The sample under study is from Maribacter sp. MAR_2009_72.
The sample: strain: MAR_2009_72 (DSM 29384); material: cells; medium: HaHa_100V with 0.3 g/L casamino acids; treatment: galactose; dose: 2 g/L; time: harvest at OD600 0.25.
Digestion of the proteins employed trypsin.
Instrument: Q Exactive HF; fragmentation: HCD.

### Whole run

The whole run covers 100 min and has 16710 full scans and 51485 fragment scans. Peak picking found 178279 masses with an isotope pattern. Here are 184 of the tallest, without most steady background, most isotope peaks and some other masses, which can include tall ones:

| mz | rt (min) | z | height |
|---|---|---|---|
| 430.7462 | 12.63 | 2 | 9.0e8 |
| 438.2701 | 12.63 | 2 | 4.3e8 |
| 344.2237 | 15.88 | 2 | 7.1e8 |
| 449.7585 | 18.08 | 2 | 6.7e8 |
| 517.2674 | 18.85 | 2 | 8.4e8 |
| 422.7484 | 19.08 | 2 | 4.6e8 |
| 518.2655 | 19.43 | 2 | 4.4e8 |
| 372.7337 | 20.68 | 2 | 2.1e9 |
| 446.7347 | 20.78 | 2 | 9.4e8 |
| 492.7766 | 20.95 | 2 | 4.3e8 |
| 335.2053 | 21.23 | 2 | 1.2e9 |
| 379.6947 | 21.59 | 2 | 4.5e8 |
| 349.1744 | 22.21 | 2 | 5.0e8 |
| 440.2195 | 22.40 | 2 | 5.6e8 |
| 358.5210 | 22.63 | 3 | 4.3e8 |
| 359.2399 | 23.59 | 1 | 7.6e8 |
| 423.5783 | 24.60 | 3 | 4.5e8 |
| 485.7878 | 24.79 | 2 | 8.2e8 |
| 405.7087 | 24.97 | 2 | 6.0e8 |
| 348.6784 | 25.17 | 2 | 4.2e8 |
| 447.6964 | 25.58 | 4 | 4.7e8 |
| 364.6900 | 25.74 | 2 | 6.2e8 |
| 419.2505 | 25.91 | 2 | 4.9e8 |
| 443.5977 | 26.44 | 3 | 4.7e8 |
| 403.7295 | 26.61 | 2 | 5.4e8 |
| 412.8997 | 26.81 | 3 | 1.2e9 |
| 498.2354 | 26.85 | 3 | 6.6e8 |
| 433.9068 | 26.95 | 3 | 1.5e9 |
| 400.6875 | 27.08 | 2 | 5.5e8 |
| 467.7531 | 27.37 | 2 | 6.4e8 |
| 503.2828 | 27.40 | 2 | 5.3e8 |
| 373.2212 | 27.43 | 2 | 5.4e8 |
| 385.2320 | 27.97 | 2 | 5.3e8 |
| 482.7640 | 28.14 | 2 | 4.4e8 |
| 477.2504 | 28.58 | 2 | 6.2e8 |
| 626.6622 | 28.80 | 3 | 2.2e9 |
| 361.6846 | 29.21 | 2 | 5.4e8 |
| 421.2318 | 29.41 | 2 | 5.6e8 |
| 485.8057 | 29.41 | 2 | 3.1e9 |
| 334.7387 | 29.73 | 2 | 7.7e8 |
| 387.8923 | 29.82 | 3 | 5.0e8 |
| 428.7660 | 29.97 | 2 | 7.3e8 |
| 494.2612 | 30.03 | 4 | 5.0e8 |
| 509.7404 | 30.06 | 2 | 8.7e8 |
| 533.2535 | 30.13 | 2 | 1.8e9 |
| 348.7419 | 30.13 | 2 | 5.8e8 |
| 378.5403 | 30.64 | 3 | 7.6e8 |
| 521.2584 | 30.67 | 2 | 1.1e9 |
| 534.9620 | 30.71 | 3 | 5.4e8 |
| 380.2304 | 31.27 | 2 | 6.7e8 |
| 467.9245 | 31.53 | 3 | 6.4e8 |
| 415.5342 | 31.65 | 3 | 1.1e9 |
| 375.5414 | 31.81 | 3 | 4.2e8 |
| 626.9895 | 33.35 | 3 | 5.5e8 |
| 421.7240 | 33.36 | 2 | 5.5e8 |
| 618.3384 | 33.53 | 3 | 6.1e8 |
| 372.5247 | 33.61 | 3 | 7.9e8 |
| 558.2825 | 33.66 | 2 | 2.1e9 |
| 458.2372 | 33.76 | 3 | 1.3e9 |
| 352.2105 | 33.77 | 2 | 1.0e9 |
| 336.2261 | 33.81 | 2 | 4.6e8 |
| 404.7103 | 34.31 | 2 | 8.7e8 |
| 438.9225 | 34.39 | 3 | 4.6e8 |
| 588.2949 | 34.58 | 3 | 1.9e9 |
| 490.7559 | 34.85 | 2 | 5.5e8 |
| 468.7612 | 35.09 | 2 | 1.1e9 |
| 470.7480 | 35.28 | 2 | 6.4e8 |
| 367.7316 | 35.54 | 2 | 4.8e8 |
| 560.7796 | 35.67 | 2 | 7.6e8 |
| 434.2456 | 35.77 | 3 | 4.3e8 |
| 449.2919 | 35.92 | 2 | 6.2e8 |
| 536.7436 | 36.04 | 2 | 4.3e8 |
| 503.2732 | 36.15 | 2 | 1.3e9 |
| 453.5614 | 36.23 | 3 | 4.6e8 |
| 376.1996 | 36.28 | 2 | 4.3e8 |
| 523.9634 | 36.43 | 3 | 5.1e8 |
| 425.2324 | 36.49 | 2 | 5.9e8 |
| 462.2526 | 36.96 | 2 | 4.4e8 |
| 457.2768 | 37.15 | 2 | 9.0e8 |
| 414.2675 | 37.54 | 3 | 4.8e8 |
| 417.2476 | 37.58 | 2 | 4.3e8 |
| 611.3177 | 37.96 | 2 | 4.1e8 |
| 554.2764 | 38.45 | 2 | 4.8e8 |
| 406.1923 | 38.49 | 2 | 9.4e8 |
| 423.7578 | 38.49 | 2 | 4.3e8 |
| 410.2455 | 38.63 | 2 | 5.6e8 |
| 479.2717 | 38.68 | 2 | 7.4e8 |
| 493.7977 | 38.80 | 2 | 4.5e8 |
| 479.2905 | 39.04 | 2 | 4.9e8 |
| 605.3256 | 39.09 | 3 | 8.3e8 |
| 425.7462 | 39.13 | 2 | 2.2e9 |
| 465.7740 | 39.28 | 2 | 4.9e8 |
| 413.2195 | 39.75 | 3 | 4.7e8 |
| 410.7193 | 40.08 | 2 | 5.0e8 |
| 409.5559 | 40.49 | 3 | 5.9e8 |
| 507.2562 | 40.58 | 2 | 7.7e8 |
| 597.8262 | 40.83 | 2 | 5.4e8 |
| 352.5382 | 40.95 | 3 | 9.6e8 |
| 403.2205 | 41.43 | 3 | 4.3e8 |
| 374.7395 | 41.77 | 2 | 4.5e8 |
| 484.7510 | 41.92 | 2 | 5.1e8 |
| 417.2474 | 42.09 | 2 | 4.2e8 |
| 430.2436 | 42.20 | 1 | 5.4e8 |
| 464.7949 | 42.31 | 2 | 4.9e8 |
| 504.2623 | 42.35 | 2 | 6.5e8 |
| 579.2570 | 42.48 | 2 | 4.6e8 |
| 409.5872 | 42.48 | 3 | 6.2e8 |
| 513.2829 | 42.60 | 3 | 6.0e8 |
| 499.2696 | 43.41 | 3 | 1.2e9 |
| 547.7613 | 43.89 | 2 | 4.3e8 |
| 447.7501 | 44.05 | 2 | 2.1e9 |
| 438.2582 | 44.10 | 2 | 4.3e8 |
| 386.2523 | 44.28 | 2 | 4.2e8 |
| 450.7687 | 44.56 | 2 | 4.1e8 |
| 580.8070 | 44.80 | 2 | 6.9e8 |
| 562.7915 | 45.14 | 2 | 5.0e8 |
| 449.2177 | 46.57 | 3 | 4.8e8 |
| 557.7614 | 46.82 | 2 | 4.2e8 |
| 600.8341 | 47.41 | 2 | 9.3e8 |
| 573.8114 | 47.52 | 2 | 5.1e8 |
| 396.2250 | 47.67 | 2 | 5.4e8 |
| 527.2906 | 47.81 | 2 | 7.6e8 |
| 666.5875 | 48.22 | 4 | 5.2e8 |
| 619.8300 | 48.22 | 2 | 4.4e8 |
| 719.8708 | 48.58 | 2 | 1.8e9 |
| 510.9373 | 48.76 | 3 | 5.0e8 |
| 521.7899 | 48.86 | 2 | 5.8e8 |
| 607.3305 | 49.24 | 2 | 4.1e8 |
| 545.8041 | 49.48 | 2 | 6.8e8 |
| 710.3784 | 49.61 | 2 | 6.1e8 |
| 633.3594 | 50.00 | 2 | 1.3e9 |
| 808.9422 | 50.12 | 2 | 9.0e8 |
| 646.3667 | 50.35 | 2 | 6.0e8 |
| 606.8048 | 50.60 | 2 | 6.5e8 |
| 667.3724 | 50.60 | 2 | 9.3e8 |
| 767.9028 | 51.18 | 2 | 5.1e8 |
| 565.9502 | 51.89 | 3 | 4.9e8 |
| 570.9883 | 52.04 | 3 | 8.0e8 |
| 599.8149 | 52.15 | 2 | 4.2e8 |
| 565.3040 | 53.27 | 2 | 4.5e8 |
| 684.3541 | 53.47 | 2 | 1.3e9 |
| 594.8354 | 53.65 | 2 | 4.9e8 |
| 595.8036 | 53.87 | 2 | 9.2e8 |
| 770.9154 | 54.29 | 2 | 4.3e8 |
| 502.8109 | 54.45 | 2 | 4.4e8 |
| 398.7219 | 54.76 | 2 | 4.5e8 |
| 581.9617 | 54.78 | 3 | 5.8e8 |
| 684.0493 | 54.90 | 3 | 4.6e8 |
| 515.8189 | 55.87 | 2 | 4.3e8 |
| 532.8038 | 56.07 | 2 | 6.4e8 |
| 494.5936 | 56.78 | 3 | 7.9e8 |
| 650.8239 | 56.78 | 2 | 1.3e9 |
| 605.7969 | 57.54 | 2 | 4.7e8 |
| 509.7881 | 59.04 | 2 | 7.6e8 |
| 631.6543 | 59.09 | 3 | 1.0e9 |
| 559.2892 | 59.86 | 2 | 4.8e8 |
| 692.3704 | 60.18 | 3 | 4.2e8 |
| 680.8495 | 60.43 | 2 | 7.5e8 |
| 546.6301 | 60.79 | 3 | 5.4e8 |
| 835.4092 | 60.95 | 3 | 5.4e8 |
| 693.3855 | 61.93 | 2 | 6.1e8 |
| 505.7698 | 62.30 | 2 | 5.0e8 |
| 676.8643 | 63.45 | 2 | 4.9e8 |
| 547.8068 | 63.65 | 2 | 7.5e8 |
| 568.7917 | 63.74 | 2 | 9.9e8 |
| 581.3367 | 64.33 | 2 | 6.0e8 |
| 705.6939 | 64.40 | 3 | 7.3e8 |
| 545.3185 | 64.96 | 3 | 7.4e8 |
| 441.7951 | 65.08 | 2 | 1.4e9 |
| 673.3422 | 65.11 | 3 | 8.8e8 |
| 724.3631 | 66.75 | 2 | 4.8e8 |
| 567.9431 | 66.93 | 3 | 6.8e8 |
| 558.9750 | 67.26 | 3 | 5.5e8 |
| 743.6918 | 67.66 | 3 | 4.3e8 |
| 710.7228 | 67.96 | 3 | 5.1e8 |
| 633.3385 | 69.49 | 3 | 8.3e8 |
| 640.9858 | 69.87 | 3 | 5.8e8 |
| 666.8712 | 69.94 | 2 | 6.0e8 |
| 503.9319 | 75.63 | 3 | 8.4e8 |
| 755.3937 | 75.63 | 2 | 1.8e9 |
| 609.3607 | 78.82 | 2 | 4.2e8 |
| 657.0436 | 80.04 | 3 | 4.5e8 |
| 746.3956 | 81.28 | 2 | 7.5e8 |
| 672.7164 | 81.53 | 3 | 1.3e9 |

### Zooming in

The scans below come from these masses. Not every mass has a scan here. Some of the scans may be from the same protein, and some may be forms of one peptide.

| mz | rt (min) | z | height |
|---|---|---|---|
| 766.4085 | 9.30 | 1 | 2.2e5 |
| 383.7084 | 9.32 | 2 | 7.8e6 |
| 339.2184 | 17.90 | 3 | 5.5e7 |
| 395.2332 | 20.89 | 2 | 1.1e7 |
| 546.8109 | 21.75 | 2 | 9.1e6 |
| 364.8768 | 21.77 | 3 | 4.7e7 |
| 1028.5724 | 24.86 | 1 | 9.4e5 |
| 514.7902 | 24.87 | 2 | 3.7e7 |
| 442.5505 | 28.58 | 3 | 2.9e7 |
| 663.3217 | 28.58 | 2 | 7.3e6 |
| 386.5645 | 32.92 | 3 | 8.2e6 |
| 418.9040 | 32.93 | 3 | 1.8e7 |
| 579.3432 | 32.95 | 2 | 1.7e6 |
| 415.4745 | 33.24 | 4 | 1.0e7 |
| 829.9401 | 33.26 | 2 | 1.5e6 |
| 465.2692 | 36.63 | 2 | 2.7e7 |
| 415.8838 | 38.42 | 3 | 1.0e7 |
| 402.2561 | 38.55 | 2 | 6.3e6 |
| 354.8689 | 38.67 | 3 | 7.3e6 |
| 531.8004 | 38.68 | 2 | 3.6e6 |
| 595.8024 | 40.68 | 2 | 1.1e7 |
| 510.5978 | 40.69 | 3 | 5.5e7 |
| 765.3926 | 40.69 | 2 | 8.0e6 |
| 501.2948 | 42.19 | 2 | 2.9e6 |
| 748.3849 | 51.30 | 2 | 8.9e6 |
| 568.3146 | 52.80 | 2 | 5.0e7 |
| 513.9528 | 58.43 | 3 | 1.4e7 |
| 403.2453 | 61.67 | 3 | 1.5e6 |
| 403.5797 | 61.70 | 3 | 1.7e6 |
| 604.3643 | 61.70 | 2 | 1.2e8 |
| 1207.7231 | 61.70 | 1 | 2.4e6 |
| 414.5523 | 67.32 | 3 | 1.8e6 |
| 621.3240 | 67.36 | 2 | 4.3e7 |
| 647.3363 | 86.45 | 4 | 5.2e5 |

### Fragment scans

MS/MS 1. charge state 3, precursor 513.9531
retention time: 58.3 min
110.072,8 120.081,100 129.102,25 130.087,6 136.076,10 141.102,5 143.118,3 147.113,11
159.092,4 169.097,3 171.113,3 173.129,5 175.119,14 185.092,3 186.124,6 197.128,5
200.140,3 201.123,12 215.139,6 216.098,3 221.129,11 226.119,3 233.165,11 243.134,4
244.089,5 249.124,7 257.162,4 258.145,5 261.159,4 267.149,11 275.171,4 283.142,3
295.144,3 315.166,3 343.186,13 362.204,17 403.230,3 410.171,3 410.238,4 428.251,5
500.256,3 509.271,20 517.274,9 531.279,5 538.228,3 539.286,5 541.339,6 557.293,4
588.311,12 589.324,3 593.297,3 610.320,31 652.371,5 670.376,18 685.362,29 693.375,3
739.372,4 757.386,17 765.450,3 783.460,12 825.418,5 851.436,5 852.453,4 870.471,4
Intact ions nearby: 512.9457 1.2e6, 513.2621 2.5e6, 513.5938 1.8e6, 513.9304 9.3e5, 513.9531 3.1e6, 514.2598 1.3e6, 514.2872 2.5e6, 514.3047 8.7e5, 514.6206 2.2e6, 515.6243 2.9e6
Ranking:
- LGKELELFTFSQK, 0.99
Peak annotations: imm(F) = 120.081; y1-H2O = 129.102; y1-NH3 = 130.087; b3-H2O^2 = 141.102; a2 = 143.118; y1 = 147.113; b2 = 171.113; internal-GK = 186.124; internal-EL-CO = 215.139; internal-SQ = 216.098; internal-FT-CO = 221.129; internal-LF-CO = 233.165; internal-EL = 243.134; internal-FT = 249.124; y2-H2O = 257.162; y2-NH3 = 258.145; internal-LF = 261.159; y2 = 275.171; internal-GKE = 315.166; y3 = 362.204; b4-H2O = 410.238; b4 = 428.251; y8^2 = 500.256; y4 = 509.271; b5 = 541.339; y5-NH3 = 593.297; y5 = 610.320; b6-H2O = 652.371; b6 = 670.376; y6-H2O = 739.372; y6 = 757.386; b7-H2O = 765.450; b7 = 783.460; y7-H2O = 852.453; y7 = 870.471

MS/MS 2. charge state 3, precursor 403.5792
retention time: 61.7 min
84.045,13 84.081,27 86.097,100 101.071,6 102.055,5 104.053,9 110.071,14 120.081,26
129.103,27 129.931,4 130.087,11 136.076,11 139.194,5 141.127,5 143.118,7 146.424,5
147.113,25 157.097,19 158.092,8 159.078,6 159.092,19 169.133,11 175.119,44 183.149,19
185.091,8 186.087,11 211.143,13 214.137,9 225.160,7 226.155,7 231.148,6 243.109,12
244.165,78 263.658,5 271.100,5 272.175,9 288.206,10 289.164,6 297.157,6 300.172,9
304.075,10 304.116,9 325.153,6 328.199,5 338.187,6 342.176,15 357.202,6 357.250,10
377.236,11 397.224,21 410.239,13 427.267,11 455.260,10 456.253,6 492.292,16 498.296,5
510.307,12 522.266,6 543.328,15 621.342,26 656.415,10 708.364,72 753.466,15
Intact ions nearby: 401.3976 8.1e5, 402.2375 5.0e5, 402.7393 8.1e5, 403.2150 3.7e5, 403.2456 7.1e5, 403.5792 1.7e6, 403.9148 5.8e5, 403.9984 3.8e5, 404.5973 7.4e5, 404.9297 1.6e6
Ranking:
- VGQGLPLWLPK via the M+1 peak, 0.99
Peak annotations: imm(Q-NH3) = 84.045; imm(K-NH3) = 84.081; imm(L/I) = 86.097; imm(Q) = 101.071; a2 = 129.103; y1-NH3 = 130.087; y1 = 147.113; b2 = 157.097; internal-GQ-CO = 158.092; imm(W) = 159.092; internal-LP-CO = 183.149; internal-GQ = 186.087; internal-LP = 211.143; y2-H2O = 226.155; internal-GQG = 243.109; y2 = 244.165; internal-LW-CO = 272.175; internal-LW = 300.172; b4-NH3 = 325.153; b4 = 342.176; y3 = 357.250; y6^2 = 377.236; internal-PLW = 397.224; a5 = 427.267; b5 = 455.260; internal-LPLW = 510.307; y4 = 543.328; y5 = 656.415; y6 = 753.466

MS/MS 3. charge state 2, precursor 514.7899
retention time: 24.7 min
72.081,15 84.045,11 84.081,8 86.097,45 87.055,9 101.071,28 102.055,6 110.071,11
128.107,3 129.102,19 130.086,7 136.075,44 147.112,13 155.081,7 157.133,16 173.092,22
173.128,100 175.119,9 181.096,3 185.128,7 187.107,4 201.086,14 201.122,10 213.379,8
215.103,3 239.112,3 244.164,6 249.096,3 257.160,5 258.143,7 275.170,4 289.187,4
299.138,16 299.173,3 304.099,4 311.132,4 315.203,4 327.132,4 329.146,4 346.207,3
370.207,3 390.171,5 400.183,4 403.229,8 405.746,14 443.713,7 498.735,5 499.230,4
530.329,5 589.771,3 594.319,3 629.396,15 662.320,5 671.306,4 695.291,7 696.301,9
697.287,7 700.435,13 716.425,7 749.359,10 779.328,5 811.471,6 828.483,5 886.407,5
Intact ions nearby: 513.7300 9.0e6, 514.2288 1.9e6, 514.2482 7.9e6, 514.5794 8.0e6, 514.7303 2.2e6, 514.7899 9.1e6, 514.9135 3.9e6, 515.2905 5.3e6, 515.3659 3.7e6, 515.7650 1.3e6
Ranking:
- AEQAIINAAK, 0.99
Peak annotations: imm(E-H2O) = 84.045; imm(K-NH3) = 84.081; imm(L/I) = 86.097; imm(N) = 87.055; imm(Q) = 101.071; imm(E) = 102.055; y1-H2O = 129.102; y1-NH3 = 130.086; y1 = 147.112; a2 = 173.092; b2 = 201.086; y2-NH3 = 201.122; y3 = 289.187; internal-INA = 299.173; b3-H2O = 311.132; y6^2 = 315.203; b3 = 329.146; internal-INAA = 370.207; b4 = 400.183; y4 = 403.229; y6 = 629.396; y7 = 700.435; y8-NH3 = 811.471; y8 = 828.483

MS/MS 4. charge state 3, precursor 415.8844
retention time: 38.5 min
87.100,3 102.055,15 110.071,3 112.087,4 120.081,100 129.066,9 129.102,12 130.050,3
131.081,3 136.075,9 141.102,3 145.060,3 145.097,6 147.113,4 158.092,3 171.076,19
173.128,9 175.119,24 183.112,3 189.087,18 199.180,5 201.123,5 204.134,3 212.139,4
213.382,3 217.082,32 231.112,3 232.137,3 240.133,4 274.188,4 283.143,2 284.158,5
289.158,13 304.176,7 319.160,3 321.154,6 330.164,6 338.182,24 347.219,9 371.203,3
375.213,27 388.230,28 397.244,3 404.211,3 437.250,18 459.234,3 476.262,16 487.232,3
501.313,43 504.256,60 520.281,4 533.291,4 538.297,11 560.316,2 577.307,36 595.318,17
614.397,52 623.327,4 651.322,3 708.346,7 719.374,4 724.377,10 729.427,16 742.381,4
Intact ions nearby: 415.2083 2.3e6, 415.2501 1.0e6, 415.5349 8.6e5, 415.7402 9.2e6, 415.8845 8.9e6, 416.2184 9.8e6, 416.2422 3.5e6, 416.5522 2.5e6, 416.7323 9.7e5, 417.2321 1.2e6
Ranking:
- RFAEFGTVYR, 0.99
Peak annotations: imm(E) = 102.055; imm(R-NH3) = 112.087; imm(F) = 120.081; imm(Y) = 136.075; y1-NH3 = 158.092; internal-TV-CO = 173.128; y1 = 175.119; internal-TV-H2O = 183.112; internal-TV = 201.123; y5-H2O^2 = 289.158; b2 = 304.176; y2-NH3 = 321.154; y2 = 338.182; a3 = 347.219; b3 = 375.213; y3 = 437.250; a4 = 476.262; b4-NH3 = 487.232; b4 = 504.256; y4-H2O = 520.281; y4 = 538.297; y5-H2O = 577.307; y5 = 595.318; a5 = 623.327; b5 = 651.322; b6 = 708.346; y6-H2O = 724.377; y6 = 742.381

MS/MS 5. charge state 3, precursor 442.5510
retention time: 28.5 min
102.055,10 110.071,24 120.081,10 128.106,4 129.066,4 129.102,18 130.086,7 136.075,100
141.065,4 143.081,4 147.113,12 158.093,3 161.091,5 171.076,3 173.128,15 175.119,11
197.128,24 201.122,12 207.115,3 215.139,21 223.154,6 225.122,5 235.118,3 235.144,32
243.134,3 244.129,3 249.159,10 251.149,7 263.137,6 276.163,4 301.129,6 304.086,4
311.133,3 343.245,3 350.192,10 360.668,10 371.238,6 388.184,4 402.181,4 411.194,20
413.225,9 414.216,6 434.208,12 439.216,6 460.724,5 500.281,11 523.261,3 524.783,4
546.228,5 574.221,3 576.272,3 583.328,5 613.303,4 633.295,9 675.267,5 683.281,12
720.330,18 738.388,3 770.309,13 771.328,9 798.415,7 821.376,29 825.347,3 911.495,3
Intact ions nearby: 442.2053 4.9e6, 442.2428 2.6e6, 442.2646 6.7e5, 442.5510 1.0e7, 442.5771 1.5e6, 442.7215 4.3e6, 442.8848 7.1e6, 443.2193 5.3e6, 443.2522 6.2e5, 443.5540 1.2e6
Ranking:
- ELYVTSGHYEK, 0.99
Peak annotations: a1 = 102.055; imm(H) = 110.071; y1-H2O = 129.102; y1-NH3 = 130.086; imm(Y) = 136.075; y1 = 147.113; internal-VT-CO = 173.128; internal-VT = 201.122; a2 = 215.139; b2-H2O = 225.122; internal-YV-CO = 235.144; b2 = 243.134; internal-YV = 263.137; internal-HY = 301.129; y6^2 = 360.668; b3-H2O = 388.184; y7-H2O^2 = 402.181; y7^2 = 411.194; y3 = 439.216; y8^2 = 460.724; y4 = 576.272; y5 = 633.295; y6 = 720.330; y7 = 821.376

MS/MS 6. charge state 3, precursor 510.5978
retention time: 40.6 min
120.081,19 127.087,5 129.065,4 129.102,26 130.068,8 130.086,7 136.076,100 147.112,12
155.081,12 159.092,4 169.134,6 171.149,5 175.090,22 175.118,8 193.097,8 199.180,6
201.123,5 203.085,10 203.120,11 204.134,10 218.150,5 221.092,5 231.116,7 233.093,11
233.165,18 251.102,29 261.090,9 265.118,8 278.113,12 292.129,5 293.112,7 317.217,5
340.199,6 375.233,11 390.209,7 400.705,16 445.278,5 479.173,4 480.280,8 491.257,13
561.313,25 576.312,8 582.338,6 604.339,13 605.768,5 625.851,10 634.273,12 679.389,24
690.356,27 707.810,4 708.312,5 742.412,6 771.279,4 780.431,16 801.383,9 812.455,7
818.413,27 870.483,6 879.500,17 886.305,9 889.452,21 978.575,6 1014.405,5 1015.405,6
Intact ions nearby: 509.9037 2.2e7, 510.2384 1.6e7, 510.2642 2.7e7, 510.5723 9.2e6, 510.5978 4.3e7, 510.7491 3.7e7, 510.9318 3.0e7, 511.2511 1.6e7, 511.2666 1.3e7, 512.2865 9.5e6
Ranking:
- AGYEMVVTPHIGQK, 0.99
Peak annotations: b2 = 129.065; y1-H2O = 129.102; y1-NH3 = 130.086; imm(Y) = 136.076; y1 = 147.112; b3 = 292.129; y6^2 = 340.199; y4 = 445.278; y5 = 582.338; y6 = 679.389; y7 = 780.431; y8 = 879.500; y9 = 978.575
Probable second peptide in the scan: MAQEWSLR, charge 2, m/z 510.75; its peaks: y1 = 175.118; b2 = 203.085; y3 = 375.233; y4 = 561.313; y5 = 690.356; y6 = 818.413; y7 = 889.452

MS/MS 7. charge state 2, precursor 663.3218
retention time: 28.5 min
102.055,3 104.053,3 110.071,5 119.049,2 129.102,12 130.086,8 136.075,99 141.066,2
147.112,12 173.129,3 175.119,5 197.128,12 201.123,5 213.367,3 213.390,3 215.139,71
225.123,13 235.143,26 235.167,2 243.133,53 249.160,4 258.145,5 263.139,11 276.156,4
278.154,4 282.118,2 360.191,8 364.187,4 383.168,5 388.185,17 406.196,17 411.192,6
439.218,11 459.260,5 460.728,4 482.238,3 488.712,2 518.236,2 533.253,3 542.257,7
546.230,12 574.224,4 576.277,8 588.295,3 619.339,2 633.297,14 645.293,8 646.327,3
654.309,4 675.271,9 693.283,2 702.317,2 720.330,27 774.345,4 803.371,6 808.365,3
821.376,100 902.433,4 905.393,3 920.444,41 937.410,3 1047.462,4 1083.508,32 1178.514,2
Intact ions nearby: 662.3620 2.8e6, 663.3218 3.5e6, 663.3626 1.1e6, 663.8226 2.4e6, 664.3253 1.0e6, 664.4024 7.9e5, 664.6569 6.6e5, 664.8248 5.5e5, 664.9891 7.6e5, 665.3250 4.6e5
The same neutral mass as scan 5, at another charge and at about the same time. Shared peaks include scan 5's y1, y3, y4, y5, y6, y7, y7^2 and y8^2.
Ranking:
- ELYVTSGHYEK, 0.99
Peak annotations: a1 = 102.055; imm(H) = 110.071; y1-H2O = 129.102; y1-NH3 = 130.086; imm(Y) = 136.075; y1 = 147.112; internal-VT-CO = 173.129; internal-VT = 201.123; a2 = 215.139; b2-H2O = 225.123; internal-YV-CO = 235.143; b2 = 243.133; y2-H2O = 258.145; internal-YV = 263.139; y2 = 276.156; internal-SGH = 282.118; internal-YVT = 364.187; internal-TSGH = 383.168; b3-H2O = 388.185; b3 = 406.196; y7^2 = 411.192; y3 = 439.218; y8^2 = 460.728; y9-H2O^2 = 533.253; y9^2 = 542.257; y4 = 576.277; b5-H2O = 588.295; y5 = 633.297; y6-H2O = 702.317; y6 = 720.330; y7-H2O = 803.371; y7 = 821.376; y8-H2O = 902.433; y8 = 920.444; y9 = 1083.508

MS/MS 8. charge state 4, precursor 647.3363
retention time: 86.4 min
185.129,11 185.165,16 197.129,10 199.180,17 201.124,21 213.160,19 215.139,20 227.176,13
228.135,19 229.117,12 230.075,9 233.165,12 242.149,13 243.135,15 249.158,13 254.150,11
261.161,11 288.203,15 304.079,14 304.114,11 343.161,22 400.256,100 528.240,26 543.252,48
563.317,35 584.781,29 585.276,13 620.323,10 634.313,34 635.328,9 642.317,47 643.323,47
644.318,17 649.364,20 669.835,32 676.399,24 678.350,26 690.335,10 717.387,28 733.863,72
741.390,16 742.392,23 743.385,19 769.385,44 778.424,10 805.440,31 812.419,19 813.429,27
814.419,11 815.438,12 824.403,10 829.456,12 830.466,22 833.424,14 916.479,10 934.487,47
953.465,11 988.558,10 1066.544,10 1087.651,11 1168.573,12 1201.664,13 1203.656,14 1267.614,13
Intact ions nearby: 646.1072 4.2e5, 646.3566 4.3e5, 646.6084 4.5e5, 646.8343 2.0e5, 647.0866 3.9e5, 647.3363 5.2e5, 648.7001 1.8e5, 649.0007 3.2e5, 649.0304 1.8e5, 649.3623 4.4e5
Ranking:
- TAFWHSTSHIVAQAIEELYPGVK via the M+2 peak, 0.99
Peak annotations: internal-PGV = 254.150; y4 = 400.256; b9^2 = 528.240; y5 = 563.317; b10^2 = 584.781; b11^2 = 634.313; b12^2 = 669.835; y6 = 676.399; b13^2 = 733.863; b14^2 = 769.385; y7 = 805.440; y8-H2O = 916.479; y8 = 934.487; b10 = 1168.573; b11 = 1267.614

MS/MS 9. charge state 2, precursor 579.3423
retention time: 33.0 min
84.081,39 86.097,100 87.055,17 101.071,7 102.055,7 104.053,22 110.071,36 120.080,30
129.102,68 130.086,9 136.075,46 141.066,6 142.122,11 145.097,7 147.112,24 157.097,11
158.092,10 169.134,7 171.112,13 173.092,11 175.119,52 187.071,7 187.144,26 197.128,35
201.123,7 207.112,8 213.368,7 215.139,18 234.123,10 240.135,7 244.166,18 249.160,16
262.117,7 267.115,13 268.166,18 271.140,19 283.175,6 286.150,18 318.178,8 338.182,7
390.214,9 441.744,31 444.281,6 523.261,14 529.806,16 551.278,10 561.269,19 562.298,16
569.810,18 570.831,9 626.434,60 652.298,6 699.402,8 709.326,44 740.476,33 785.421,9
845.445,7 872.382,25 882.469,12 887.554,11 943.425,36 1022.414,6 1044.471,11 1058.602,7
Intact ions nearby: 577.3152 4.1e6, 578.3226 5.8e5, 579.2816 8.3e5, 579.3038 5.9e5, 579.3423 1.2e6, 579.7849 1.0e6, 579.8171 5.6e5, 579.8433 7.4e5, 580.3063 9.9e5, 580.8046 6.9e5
Ranking:
- VGNFNPILKR, 0.70
- VGNFNPIIKR, 0.30
Peak annotations, assuming the first: imm(K-NH3) = 84.081; imm(L/I) = 86.097; imm(N) = 87.055; imm(F) = 120.080; a2 = 129.102; b2 = 157.097; y1-NH3 = 158.092; y1 = 175.119; b3 = 271.140; y7^2 = 444.281; y9^2 = 529.806; precursor-NH3^2 = 570.831; y5 = 626.434; y6 = 740.476; y9 = 1058.602
Probable second peptide in the scan: ITAYGESNFR, charge 2, m/z 579.28; its peaks: b2 = 215.139; y4 = 523.261; y6 = 709.326; y7 = 872.382; y8 = 943.425; y9 = 1044.471

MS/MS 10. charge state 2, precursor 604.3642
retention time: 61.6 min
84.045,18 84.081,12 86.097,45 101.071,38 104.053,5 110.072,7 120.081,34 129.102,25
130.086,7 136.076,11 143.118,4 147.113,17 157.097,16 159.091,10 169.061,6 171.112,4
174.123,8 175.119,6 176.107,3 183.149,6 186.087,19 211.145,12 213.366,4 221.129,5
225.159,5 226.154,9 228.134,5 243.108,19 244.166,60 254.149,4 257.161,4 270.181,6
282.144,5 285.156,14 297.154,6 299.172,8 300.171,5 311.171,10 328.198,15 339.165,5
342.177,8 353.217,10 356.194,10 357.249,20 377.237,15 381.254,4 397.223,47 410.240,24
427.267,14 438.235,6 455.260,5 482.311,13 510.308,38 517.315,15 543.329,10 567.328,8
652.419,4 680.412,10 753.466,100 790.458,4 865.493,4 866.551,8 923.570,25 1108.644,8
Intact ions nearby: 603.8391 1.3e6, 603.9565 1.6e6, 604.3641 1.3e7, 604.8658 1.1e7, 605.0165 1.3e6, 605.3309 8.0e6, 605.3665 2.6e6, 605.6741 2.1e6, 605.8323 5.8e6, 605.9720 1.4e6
Ranking:
- VGQGLPLWLPK, 0.99
Peak annotations: imm(Q-NH3) = 84.045; imm(K-NH3) = 84.081; imm(L/I) = 86.097; imm(Q) = 101.071; a2 = 129.102; y1-NH3 = 130.086; internal-GL-CO = 143.118; y1 = 147.113; b2 = 157.097; imm(W) = 159.091; internal-GL = 171.112; internal-LP-CO = 183.149; internal-GQ = 186.087; internal-LP = 211.145; y2-H2O = 226.154; internal-GQG = 243.108; y2 = 244.166; a3 = 257.161; b3 = 285.156; internal-QGL = 299.172; internal-LW = 300.171; b4 = 342.177; internal-GQGL = 356.194; y3 = 357.249; y6^2 = 377.237; internal-PLW = 397.223; a5 = 427.267; b5-NH3 = 438.235; b5 = 455.260; internal-LPLW = 510.308; y4 = 543.329; y6 = 753.466; y7 = 866.551; y8 = 923.570; y10 = 1108.644

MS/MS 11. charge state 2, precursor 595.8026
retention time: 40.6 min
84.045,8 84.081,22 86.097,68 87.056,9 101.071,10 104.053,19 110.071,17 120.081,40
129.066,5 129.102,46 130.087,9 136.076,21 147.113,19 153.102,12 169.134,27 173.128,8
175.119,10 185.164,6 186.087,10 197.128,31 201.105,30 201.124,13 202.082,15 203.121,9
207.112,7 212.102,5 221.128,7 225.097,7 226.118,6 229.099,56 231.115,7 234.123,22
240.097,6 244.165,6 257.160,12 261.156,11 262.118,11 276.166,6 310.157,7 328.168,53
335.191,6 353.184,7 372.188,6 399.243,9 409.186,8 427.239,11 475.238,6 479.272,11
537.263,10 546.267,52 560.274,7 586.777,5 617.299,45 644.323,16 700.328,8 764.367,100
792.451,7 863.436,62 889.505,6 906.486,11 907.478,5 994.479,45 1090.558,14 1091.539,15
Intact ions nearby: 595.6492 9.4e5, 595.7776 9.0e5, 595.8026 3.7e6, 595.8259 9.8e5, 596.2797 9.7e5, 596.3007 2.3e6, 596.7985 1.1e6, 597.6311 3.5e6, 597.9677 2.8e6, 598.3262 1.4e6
Ranking:
- VPMVFGNSSPR, 0.99
Peak annotations: imm(N) = 87.056; imm(M) = 104.053; imm(F) = 120.081; a2 = 169.134; y1 = 175.119; b2 = 197.128; internal-PM-CO = 201.105; internal-NS = 202.082; internal-MV-CO = 203.121; internal-PM = 229.099; internal-MV = 231.115; b3-H2O = 310.157; b3 = 328.168; a4 = 399.243; b4 = 427.239; internal-PMVF = 475.238; y10-H2O^2 = 537.263; y10^2 = 546.267; y5 = 560.274; y6 = 617.299; y7 = 764.367; y8 = 863.436; y9 = 994.479; y10 = 1091.539

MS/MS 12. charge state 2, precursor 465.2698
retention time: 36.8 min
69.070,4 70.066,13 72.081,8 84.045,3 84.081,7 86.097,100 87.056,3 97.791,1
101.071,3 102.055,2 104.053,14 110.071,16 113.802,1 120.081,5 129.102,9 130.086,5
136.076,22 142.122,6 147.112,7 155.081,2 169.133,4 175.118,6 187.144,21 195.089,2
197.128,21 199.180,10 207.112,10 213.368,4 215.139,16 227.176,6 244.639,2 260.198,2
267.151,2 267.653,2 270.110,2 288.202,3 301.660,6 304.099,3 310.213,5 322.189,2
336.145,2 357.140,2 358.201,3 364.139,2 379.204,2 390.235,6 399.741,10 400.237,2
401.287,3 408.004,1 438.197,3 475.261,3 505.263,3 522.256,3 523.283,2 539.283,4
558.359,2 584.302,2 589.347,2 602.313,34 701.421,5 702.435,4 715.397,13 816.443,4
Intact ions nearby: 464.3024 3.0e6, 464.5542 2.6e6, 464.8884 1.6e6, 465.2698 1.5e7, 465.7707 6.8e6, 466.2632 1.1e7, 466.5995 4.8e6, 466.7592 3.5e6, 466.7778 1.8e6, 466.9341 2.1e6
Ranking:
- ITLPDGSVK, 0.95
Peak annotations: imm(P) = 70.066; imm(V) = 72.081; imm(K-NH3) = 84.081; imm(L/I) = 86.097; y1-H2O = 129.102; y1-NH3 = 130.086; y1 = 147.112; a2 = 187.144; b2-H2O = 197.128; b2 = 215.139; internal-PDG = 270.110; y6^2 = 301.660; b3-H2O = 310.213; internal-PDGS = 357.140; y7^2 = 358.201; y4 = 390.235; y5 = 505.263; y6-H2O = 584.302; y6 = 602.313; y7 = 715.397; y8 = 816.443

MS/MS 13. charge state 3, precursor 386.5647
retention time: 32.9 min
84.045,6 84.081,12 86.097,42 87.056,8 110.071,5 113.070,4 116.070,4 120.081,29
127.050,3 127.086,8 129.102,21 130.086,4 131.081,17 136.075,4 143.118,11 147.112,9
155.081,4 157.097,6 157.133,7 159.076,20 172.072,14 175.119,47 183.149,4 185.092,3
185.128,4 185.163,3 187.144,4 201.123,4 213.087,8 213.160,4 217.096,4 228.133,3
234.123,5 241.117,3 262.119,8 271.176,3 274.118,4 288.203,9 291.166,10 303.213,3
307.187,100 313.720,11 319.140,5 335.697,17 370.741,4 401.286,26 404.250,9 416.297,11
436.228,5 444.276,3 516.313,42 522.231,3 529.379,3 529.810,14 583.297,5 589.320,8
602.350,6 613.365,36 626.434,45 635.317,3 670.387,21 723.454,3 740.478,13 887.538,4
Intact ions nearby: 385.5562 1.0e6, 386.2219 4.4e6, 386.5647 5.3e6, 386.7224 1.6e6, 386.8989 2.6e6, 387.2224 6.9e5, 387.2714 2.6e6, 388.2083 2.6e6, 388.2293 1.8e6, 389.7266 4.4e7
Ranking:
- VGNFNPILKR, 0.70
- VGNFNPIIKR, 0.30
Peak annotations, assuming the first: imm(K-NH3) = 84.081; imm(L/I) = 86.097; imm(N) = 87.056; imm(F) = 120.081; a2 = 129.102; b2 = 157.097; y1 = 175.119; y2 = 303.213; y5^2 = 313.720; internal-GNF = 319.140; y6^2 = 370.741; y3 = 416.297; y7^2 = 444.276; y4 = 529.379; y9^2 = 529.810; y5 = 626.434; y6-NH3 = 723.454; y6 = 740.478; y7 = 887.538

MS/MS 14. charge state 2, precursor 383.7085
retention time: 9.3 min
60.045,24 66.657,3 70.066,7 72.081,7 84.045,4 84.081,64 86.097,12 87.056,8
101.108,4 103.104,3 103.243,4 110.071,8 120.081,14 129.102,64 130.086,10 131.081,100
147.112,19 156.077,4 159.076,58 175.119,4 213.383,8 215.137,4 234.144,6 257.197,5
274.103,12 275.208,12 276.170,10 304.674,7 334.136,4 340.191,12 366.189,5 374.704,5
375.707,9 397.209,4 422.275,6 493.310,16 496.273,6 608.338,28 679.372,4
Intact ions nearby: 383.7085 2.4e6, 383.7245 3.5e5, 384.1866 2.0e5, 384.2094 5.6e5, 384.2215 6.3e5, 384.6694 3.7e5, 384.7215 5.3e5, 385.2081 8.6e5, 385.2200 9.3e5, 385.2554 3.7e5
Ranking:
- SADAFKK, 0.99
Peak annotations: a1 = 60.045; imm(K-NH3) = 84.081; imm(K) = 101.108; imm(F) = 120.081; y1-H2O = 129.102; y1-NH3 = 130.086; a2 = 131.081; y1 = 147.112; b2 = 159.076; y2-H2O = 257.197; b3 = 274.103; y2 = 275.208; internal-FK = 276.170; y5^2 = 304.674; internal-DAF = 334.136; y6^2 = 340.191; precursor-H2O^2 = 374.704; y3 = 422.275; y4 = 493.310; y5 = 608.338; y6 = 679.372

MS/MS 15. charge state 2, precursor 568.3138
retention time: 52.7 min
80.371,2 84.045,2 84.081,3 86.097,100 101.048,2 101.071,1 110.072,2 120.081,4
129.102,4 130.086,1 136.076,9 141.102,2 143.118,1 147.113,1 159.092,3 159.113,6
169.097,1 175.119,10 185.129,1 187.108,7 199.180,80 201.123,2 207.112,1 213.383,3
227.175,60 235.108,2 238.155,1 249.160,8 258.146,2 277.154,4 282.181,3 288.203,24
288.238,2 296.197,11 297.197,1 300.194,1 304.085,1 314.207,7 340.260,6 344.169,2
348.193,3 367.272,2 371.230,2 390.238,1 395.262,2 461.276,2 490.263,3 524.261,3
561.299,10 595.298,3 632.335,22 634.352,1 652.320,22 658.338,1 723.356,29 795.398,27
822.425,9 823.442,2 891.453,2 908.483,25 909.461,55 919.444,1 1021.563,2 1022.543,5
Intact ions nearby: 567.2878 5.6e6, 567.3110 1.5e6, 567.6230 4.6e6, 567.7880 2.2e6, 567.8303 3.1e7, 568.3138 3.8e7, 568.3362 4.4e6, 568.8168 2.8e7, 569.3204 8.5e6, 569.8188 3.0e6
Ranking:
- ILSVAGAYWR, 0.90
Peak annotations: imm(L/I) = 86.097; imm(Y) = 136.076; imm(W) = 159.092; internal-SV-CO = 159.113; internal-SV-H2O = 169.097; y1 = 175.119; internal-SV = 187.108; a2 = 199.180; internal-LS = 201.123; internal-AY-CO = 207.112; b2 = 227.175; internal-AY = 235.108; internal-SVA = 258.146; internal-LSV-H2O = 282.181; b3-H2O = 296.197; internal-LSV = 300.194; b3 = 314.207; y2-NH3 = 344.169; internal-LSVA = 371.230; b4-H2O = 395.262; y3 = 524.261; y4 = 595.298; y5 = 652.320; y6 = 723.356; y7 = 822.425; y8-H2O = 891.453; y8 = 909.461; y9 = 1022.543

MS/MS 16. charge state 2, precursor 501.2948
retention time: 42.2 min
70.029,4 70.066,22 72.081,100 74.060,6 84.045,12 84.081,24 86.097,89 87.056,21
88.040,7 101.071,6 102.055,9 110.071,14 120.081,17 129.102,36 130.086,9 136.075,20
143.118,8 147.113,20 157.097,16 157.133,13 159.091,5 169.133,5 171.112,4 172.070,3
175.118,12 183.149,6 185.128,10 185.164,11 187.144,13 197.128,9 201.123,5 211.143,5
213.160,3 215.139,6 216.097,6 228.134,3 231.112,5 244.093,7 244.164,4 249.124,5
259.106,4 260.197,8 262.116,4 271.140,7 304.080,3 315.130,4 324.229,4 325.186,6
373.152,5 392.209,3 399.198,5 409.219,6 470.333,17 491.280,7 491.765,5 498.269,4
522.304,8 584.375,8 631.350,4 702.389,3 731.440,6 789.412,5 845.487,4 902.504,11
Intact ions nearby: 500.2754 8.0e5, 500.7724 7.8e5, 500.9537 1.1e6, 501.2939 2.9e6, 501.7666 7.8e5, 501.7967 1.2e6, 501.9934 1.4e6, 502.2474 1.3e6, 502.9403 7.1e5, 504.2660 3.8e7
Ranking:
- VGNFNPILK, 0.70
- VGNFNPIIK, 0.30
Peak annotations, assuming the first: imm(P) = 70.066; imm(V) = 72.081; imm(K-NH3) = 84.081; imm(L/I) = 86.097; imm(N) = 87.056; imm(F) = 120.081; a2 = 129.102; y1-NH3 = 130.086; y1 = 147.113; b2 = 157.097; internal-GN = 172.070; internal-PI-CO = 183.149; internal-PI = 211.143; y2 = 260.197; internal-NF = 262.116; b3 = 271.140; internal-PIL = 324.229; internal-NPI = 325.186; y4 = 470.333; y5 = 584.375; y6 = 731.440; y7 = 845.487; y8 = 902.504

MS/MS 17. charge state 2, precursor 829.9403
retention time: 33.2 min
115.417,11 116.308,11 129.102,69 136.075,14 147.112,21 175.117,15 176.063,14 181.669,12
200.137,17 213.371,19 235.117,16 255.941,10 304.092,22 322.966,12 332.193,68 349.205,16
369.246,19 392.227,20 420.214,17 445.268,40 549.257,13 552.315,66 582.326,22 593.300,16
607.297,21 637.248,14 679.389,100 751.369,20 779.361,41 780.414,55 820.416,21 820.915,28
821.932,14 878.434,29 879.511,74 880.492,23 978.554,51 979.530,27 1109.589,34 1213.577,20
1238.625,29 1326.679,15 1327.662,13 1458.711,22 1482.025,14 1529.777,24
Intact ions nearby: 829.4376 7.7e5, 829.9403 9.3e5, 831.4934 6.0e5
Ranking:
- KAGYEMVVTPHIGQK via the M+1 peak, 0.99
Peak annotations: y1-H2O = 129.102; imm(Y) = 136.075; y1 = 147.112; b2 = 200.137; internal-PH = 235.117; y3 = 332.193; a4 = 392.227; b4 = 420.214; y4 = 445.268; b5 = 549.257; y5 = 582.326; b11^2 = 607.297; y6 = 679.389; a7 = 751.369; b7 = 779.361; y7 = 780.414; precursor-H2O^2 = 820.416; precursor-NH3^2 = 820.915; b8 = 878.434; y8 = 879.511; y9 = 978.554; y10 = 1109.589; b11 = 1213.577; y11 = 1238.625; b12 = 1326.679; y13 = 1458.711; y14 = 1529.777

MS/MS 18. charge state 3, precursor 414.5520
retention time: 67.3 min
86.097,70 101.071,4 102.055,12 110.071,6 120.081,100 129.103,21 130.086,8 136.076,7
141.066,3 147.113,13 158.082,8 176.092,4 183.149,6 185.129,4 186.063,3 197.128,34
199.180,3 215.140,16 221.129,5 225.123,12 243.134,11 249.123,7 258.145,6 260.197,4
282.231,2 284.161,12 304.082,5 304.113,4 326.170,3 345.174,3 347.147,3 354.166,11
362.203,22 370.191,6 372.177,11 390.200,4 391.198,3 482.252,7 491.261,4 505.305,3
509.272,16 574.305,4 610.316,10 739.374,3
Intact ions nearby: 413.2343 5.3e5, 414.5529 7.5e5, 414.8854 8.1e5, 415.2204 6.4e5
Relative to scan 1, this peptide measures about 298.20 Da lighter. Recurring here: scan 1's y1, y3, y4 and y5. Moved by the same mass: that scan's b5 to 243.134 (b2 here), b6 to 372.177 (b3 here).
Ranking:
- ELELFTFSQK, 0.99
Peak annotations: imm(L/I) = 86.097; imm(Q) = 101.071; a1 = 102.055; imm(F) = 120.081; y1-H2O = 129.103; y1-NH3 = 130.086; y1 = 147.113; a2 = 215.140; internal-FT-CO = 221.129; b2-H2O = 225.123; b2 = 243.134; internal-FT = 249.123; y2-NH3 = 258.145; y3-NH3 = 345.174; b3-H2O = 354.166; y3 = 362.203; y6-H2O^2 = 370.191; b3 = 372.177; internal-ELF = 390.200; y4-H2O = 491.261; y4 = 509.272; y5 = 610.316; y6-H2O = 739.374

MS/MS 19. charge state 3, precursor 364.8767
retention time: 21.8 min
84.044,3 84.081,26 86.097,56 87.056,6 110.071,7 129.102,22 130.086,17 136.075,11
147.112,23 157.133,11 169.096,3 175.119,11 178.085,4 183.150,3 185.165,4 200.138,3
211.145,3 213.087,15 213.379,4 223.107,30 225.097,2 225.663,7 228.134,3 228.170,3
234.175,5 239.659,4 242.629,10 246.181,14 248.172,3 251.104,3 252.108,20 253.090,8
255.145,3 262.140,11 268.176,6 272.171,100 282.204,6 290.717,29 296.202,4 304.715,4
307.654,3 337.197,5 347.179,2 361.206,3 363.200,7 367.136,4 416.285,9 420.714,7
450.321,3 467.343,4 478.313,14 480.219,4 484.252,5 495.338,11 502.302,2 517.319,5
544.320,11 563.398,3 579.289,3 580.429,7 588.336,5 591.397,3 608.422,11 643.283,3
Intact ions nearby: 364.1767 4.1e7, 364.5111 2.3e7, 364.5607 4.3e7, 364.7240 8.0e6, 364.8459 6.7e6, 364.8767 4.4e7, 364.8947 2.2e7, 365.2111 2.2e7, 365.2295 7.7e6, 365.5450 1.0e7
Ranking:
- GGHIPNTGIVK, 0.90
Peak annotations: imm(K-NH3) = 84.081; imm(L/I) = 86.097; a2 = 87.056; imm(H) = 110.071; y1-H2O = 129.102; y1-NH3 = 130.086; y1 = 147.112; y2-H2O = 228.170; y2 = 246.181; b3 = 252.108; b4-H2O = 347.179; y4 = 416.285

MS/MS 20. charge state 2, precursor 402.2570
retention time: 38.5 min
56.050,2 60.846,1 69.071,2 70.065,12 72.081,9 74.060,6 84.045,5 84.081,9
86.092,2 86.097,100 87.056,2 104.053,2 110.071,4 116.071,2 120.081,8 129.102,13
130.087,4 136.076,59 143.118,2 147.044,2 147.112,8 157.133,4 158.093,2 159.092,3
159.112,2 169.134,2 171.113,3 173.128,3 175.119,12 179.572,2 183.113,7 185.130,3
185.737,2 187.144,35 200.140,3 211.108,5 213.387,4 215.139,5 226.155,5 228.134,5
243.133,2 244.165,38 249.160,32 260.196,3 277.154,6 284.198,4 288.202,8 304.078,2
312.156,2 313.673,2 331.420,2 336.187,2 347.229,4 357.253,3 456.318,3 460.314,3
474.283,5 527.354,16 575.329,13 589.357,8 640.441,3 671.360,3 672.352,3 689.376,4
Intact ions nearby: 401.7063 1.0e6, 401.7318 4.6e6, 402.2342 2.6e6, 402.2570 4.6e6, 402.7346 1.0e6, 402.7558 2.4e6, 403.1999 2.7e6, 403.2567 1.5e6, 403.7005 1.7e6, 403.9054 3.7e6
Ranking:
- YLAVLPK, 0.95
Peak annotations: imm(P) = 70.065; imm(V) = 72.081; imm(K-NH3) = 84.081; imm(L/I) = 86.097; y1-H2O = 129.102; y1-NH3 = 130.087; imm(Y) = 136.076; internal-AV-CO = 143.118; y1 = 147.112; internal-LA-CO = 157.133; internal-AV = 171.113; internal-LA = 185.130; y2-H2O = 226.155; y2 = 244.165; a2 = 249.160; b2 = 277.154; internal-LAV = 284.198; y3 = 357.253; y4 = 456.318; y5 = 527.354; y6 = 640.441

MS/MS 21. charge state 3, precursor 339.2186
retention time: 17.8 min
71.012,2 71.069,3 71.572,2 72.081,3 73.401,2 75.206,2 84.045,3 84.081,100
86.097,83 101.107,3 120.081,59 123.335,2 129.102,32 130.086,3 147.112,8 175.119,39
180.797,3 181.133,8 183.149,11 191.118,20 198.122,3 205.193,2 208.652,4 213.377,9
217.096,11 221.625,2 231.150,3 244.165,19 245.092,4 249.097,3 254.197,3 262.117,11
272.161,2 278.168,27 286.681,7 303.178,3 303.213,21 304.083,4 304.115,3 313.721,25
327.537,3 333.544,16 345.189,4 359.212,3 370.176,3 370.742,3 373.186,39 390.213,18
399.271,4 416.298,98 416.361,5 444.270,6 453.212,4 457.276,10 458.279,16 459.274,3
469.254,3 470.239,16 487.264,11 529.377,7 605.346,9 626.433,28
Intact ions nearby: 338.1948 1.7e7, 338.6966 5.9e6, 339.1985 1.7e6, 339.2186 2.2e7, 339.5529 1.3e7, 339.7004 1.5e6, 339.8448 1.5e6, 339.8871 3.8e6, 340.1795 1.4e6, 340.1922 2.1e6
Ranking:
- KFNPLIKR, 0.55
- KFNPILKR, 0.20
- KFNPIIKR, 0.20
Peak annotations, assuming the first: imm(K-NH3) = 84.081; imm(L/I) = 86.097; a1 = 101.107; imm(F) = 120.081; y1 = 175.119; y3^2 = 208.652; internal-FN = 262.117; y2 = 303.213; y5^2 = 313.721; precursor-NH3^3 = 333.544; y6^2 = 370.742; b3-NH3 = 373.186; b3 = 390.213; y3-NH3 = 399.271; y3 = 416.298; b4-H2O = 469.254; b4-NH3 = 470.239; b4 = 487.264; y4 = 529.377; y5 = 626.433

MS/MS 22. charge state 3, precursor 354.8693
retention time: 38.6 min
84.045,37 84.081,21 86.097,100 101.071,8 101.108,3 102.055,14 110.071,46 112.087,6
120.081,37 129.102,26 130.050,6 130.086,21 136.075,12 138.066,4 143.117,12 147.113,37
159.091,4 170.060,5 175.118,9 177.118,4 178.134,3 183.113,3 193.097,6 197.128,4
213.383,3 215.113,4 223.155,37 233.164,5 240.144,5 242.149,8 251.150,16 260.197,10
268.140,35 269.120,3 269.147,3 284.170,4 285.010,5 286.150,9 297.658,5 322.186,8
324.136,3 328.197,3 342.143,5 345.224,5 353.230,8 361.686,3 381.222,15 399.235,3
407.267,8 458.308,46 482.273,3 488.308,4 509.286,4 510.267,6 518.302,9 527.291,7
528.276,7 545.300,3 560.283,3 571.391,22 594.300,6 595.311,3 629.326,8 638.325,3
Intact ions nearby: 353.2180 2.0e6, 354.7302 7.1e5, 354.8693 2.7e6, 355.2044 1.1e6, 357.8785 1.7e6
Ranking:
- ERLEQFLK, 0.99
Peak annotations: imm(E-H2O) = 84.045; imm(K-NH3) = 84.081; imm(L/I) = 86.097; imm(Q) = 101.071; imm(K) = 101.108; a1 = 102.055; imm(R-NH3) = 112.087; imm(F) = 120.081; y1-H2O = 129.102; y1-NH3 = 130.086; y1 = 147.113; y2 = 260.197; b2-H2O = 268.140; b2 = 286.150; b3-H2O = 381.222; b3 = 399.235; y3 = 407.267; b4-H2O = 510.267; y4-NH3 = 518.302; internal-RLEQ = 527.291; b4 = 528.276; b5-H2O = 638.325

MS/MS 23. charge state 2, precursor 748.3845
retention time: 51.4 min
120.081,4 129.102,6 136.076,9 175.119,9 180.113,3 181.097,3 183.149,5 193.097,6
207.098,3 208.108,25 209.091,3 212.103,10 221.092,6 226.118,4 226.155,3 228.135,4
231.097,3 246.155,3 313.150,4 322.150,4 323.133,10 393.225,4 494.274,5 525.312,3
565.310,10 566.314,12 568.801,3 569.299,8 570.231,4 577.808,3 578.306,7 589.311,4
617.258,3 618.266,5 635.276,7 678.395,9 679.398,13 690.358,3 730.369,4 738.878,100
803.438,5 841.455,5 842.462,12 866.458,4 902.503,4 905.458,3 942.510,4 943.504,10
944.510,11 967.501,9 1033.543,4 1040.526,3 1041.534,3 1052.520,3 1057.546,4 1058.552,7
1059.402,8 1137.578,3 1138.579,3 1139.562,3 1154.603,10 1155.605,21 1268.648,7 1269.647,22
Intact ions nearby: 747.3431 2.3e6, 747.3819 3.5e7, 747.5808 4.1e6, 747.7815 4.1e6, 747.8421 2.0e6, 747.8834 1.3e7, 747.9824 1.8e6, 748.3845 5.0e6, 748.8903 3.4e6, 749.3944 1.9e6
Ranking:
- LDYAMVANSLKDR, 0.65
Peak annotations: imm(Y) = 136.076; y1 = 175.119; y7 = 803.438; y8 = 902.503; y9 = 1033.543

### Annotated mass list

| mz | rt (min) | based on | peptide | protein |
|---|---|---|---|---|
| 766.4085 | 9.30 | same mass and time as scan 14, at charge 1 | SADAFKK | - |
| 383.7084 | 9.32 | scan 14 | SADAFKK | - |
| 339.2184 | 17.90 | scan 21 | KFNPLIKR (I or L uncertain) | dTDP-4-dehydrorhamnose reductase (A0A223V7T2) |
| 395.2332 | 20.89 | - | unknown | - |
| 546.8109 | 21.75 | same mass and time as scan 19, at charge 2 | GGHIPNTGIVK | thrS |
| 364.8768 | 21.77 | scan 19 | GGHIPNTGIVK | thrS |
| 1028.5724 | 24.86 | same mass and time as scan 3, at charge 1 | AEQAIINAAK | thrS |
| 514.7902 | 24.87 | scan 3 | AEQAIINAAK | thrS |
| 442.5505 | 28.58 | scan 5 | ELYVTSGHYEK | thrS |
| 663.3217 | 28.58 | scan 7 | ELYVTSGHYEK | thrS |
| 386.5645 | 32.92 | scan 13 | VGNFNPILKR (I or L uncertain) | a variant or close relative of dTDP-4-dehydrorhamnose reductase (A0A223V7T2) |
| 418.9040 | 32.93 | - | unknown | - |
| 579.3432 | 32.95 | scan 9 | VGNFNPILKR (I or L uncertain) | a variant or close relative of dTDP-4-dehydrorhamnose reductase (A0A223V7T2) |
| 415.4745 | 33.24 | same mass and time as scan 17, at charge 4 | KAGYEMVVTPHIGQK via the M+1 peak | thrS |
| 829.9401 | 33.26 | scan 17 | KAGYEMVVTPHIGQK via the M+1 peak | thrS |
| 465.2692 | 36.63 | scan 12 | ITLPDGSVK | thrS |
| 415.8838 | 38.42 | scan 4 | RFAEFGTVYR | thrS |
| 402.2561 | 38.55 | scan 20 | YLAVLPK | dTDP-4-dehydrorhamnose reductase (A0A223V7T2) |
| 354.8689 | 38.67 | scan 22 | ERLEQFLK | a variant or close relative of thrS |
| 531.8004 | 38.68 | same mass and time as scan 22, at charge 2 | ERLEQFLK | a variant or close relative of thrS |
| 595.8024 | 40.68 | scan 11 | VPMVFGNSSPR | dTDP-4-dehydrorhamnose reductase (A0A223V7T2) |
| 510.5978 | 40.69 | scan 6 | AGYEMVVTPHIGQK | thrS |
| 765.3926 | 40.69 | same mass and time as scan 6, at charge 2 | AGYEMVVTPHIGQK | thrS |
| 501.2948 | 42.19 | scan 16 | VGNFNPILK (I or L uncertain) | a variant or close relative of dTDP-4-dehydrorhamnose reductase (A0A223V7T2) |
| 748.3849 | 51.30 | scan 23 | LDYAMVANSLKDR (uncertain) | - |
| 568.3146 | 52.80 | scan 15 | ILSVAGAYWR | thrS |
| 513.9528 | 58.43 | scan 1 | LGKELELFTFSQK | thrS |
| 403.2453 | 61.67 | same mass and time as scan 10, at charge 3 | VGQGLPLWLPK | thrS |
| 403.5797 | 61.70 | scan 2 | VGQGLPLWLPK via the M+1 peak | thrS |
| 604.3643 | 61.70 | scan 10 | VGQGLPLWLPK | thrS |
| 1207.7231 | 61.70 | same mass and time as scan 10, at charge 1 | VGQGLPLWLPK | thrS |
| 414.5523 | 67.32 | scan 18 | ELELFTFSQK | thrS |
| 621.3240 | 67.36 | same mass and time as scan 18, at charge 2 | ELELFTFSQK | thrS |
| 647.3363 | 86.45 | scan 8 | TAFWHSTSHIVAQAIEELYPGVK via the M+2 peak | thrS |

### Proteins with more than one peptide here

- Scans 1, 2, 3, 4, 5, 6, 7, 8, 10, 12, 15, 17, 18, 19 and 22: 13 peptides of Threonine--tRNA ligase (thrS, A0ABY0UK07, Maribacter dokdonensis) or of its close relatives.
- Scans 9, 11, 13, 16, 20 and 21: 5 peptides of dTDP-4-dehydrorhamnose reductase (CJ263_15165, A0A223V7T2, Maribacter cobaltidurans) or of its close relatives.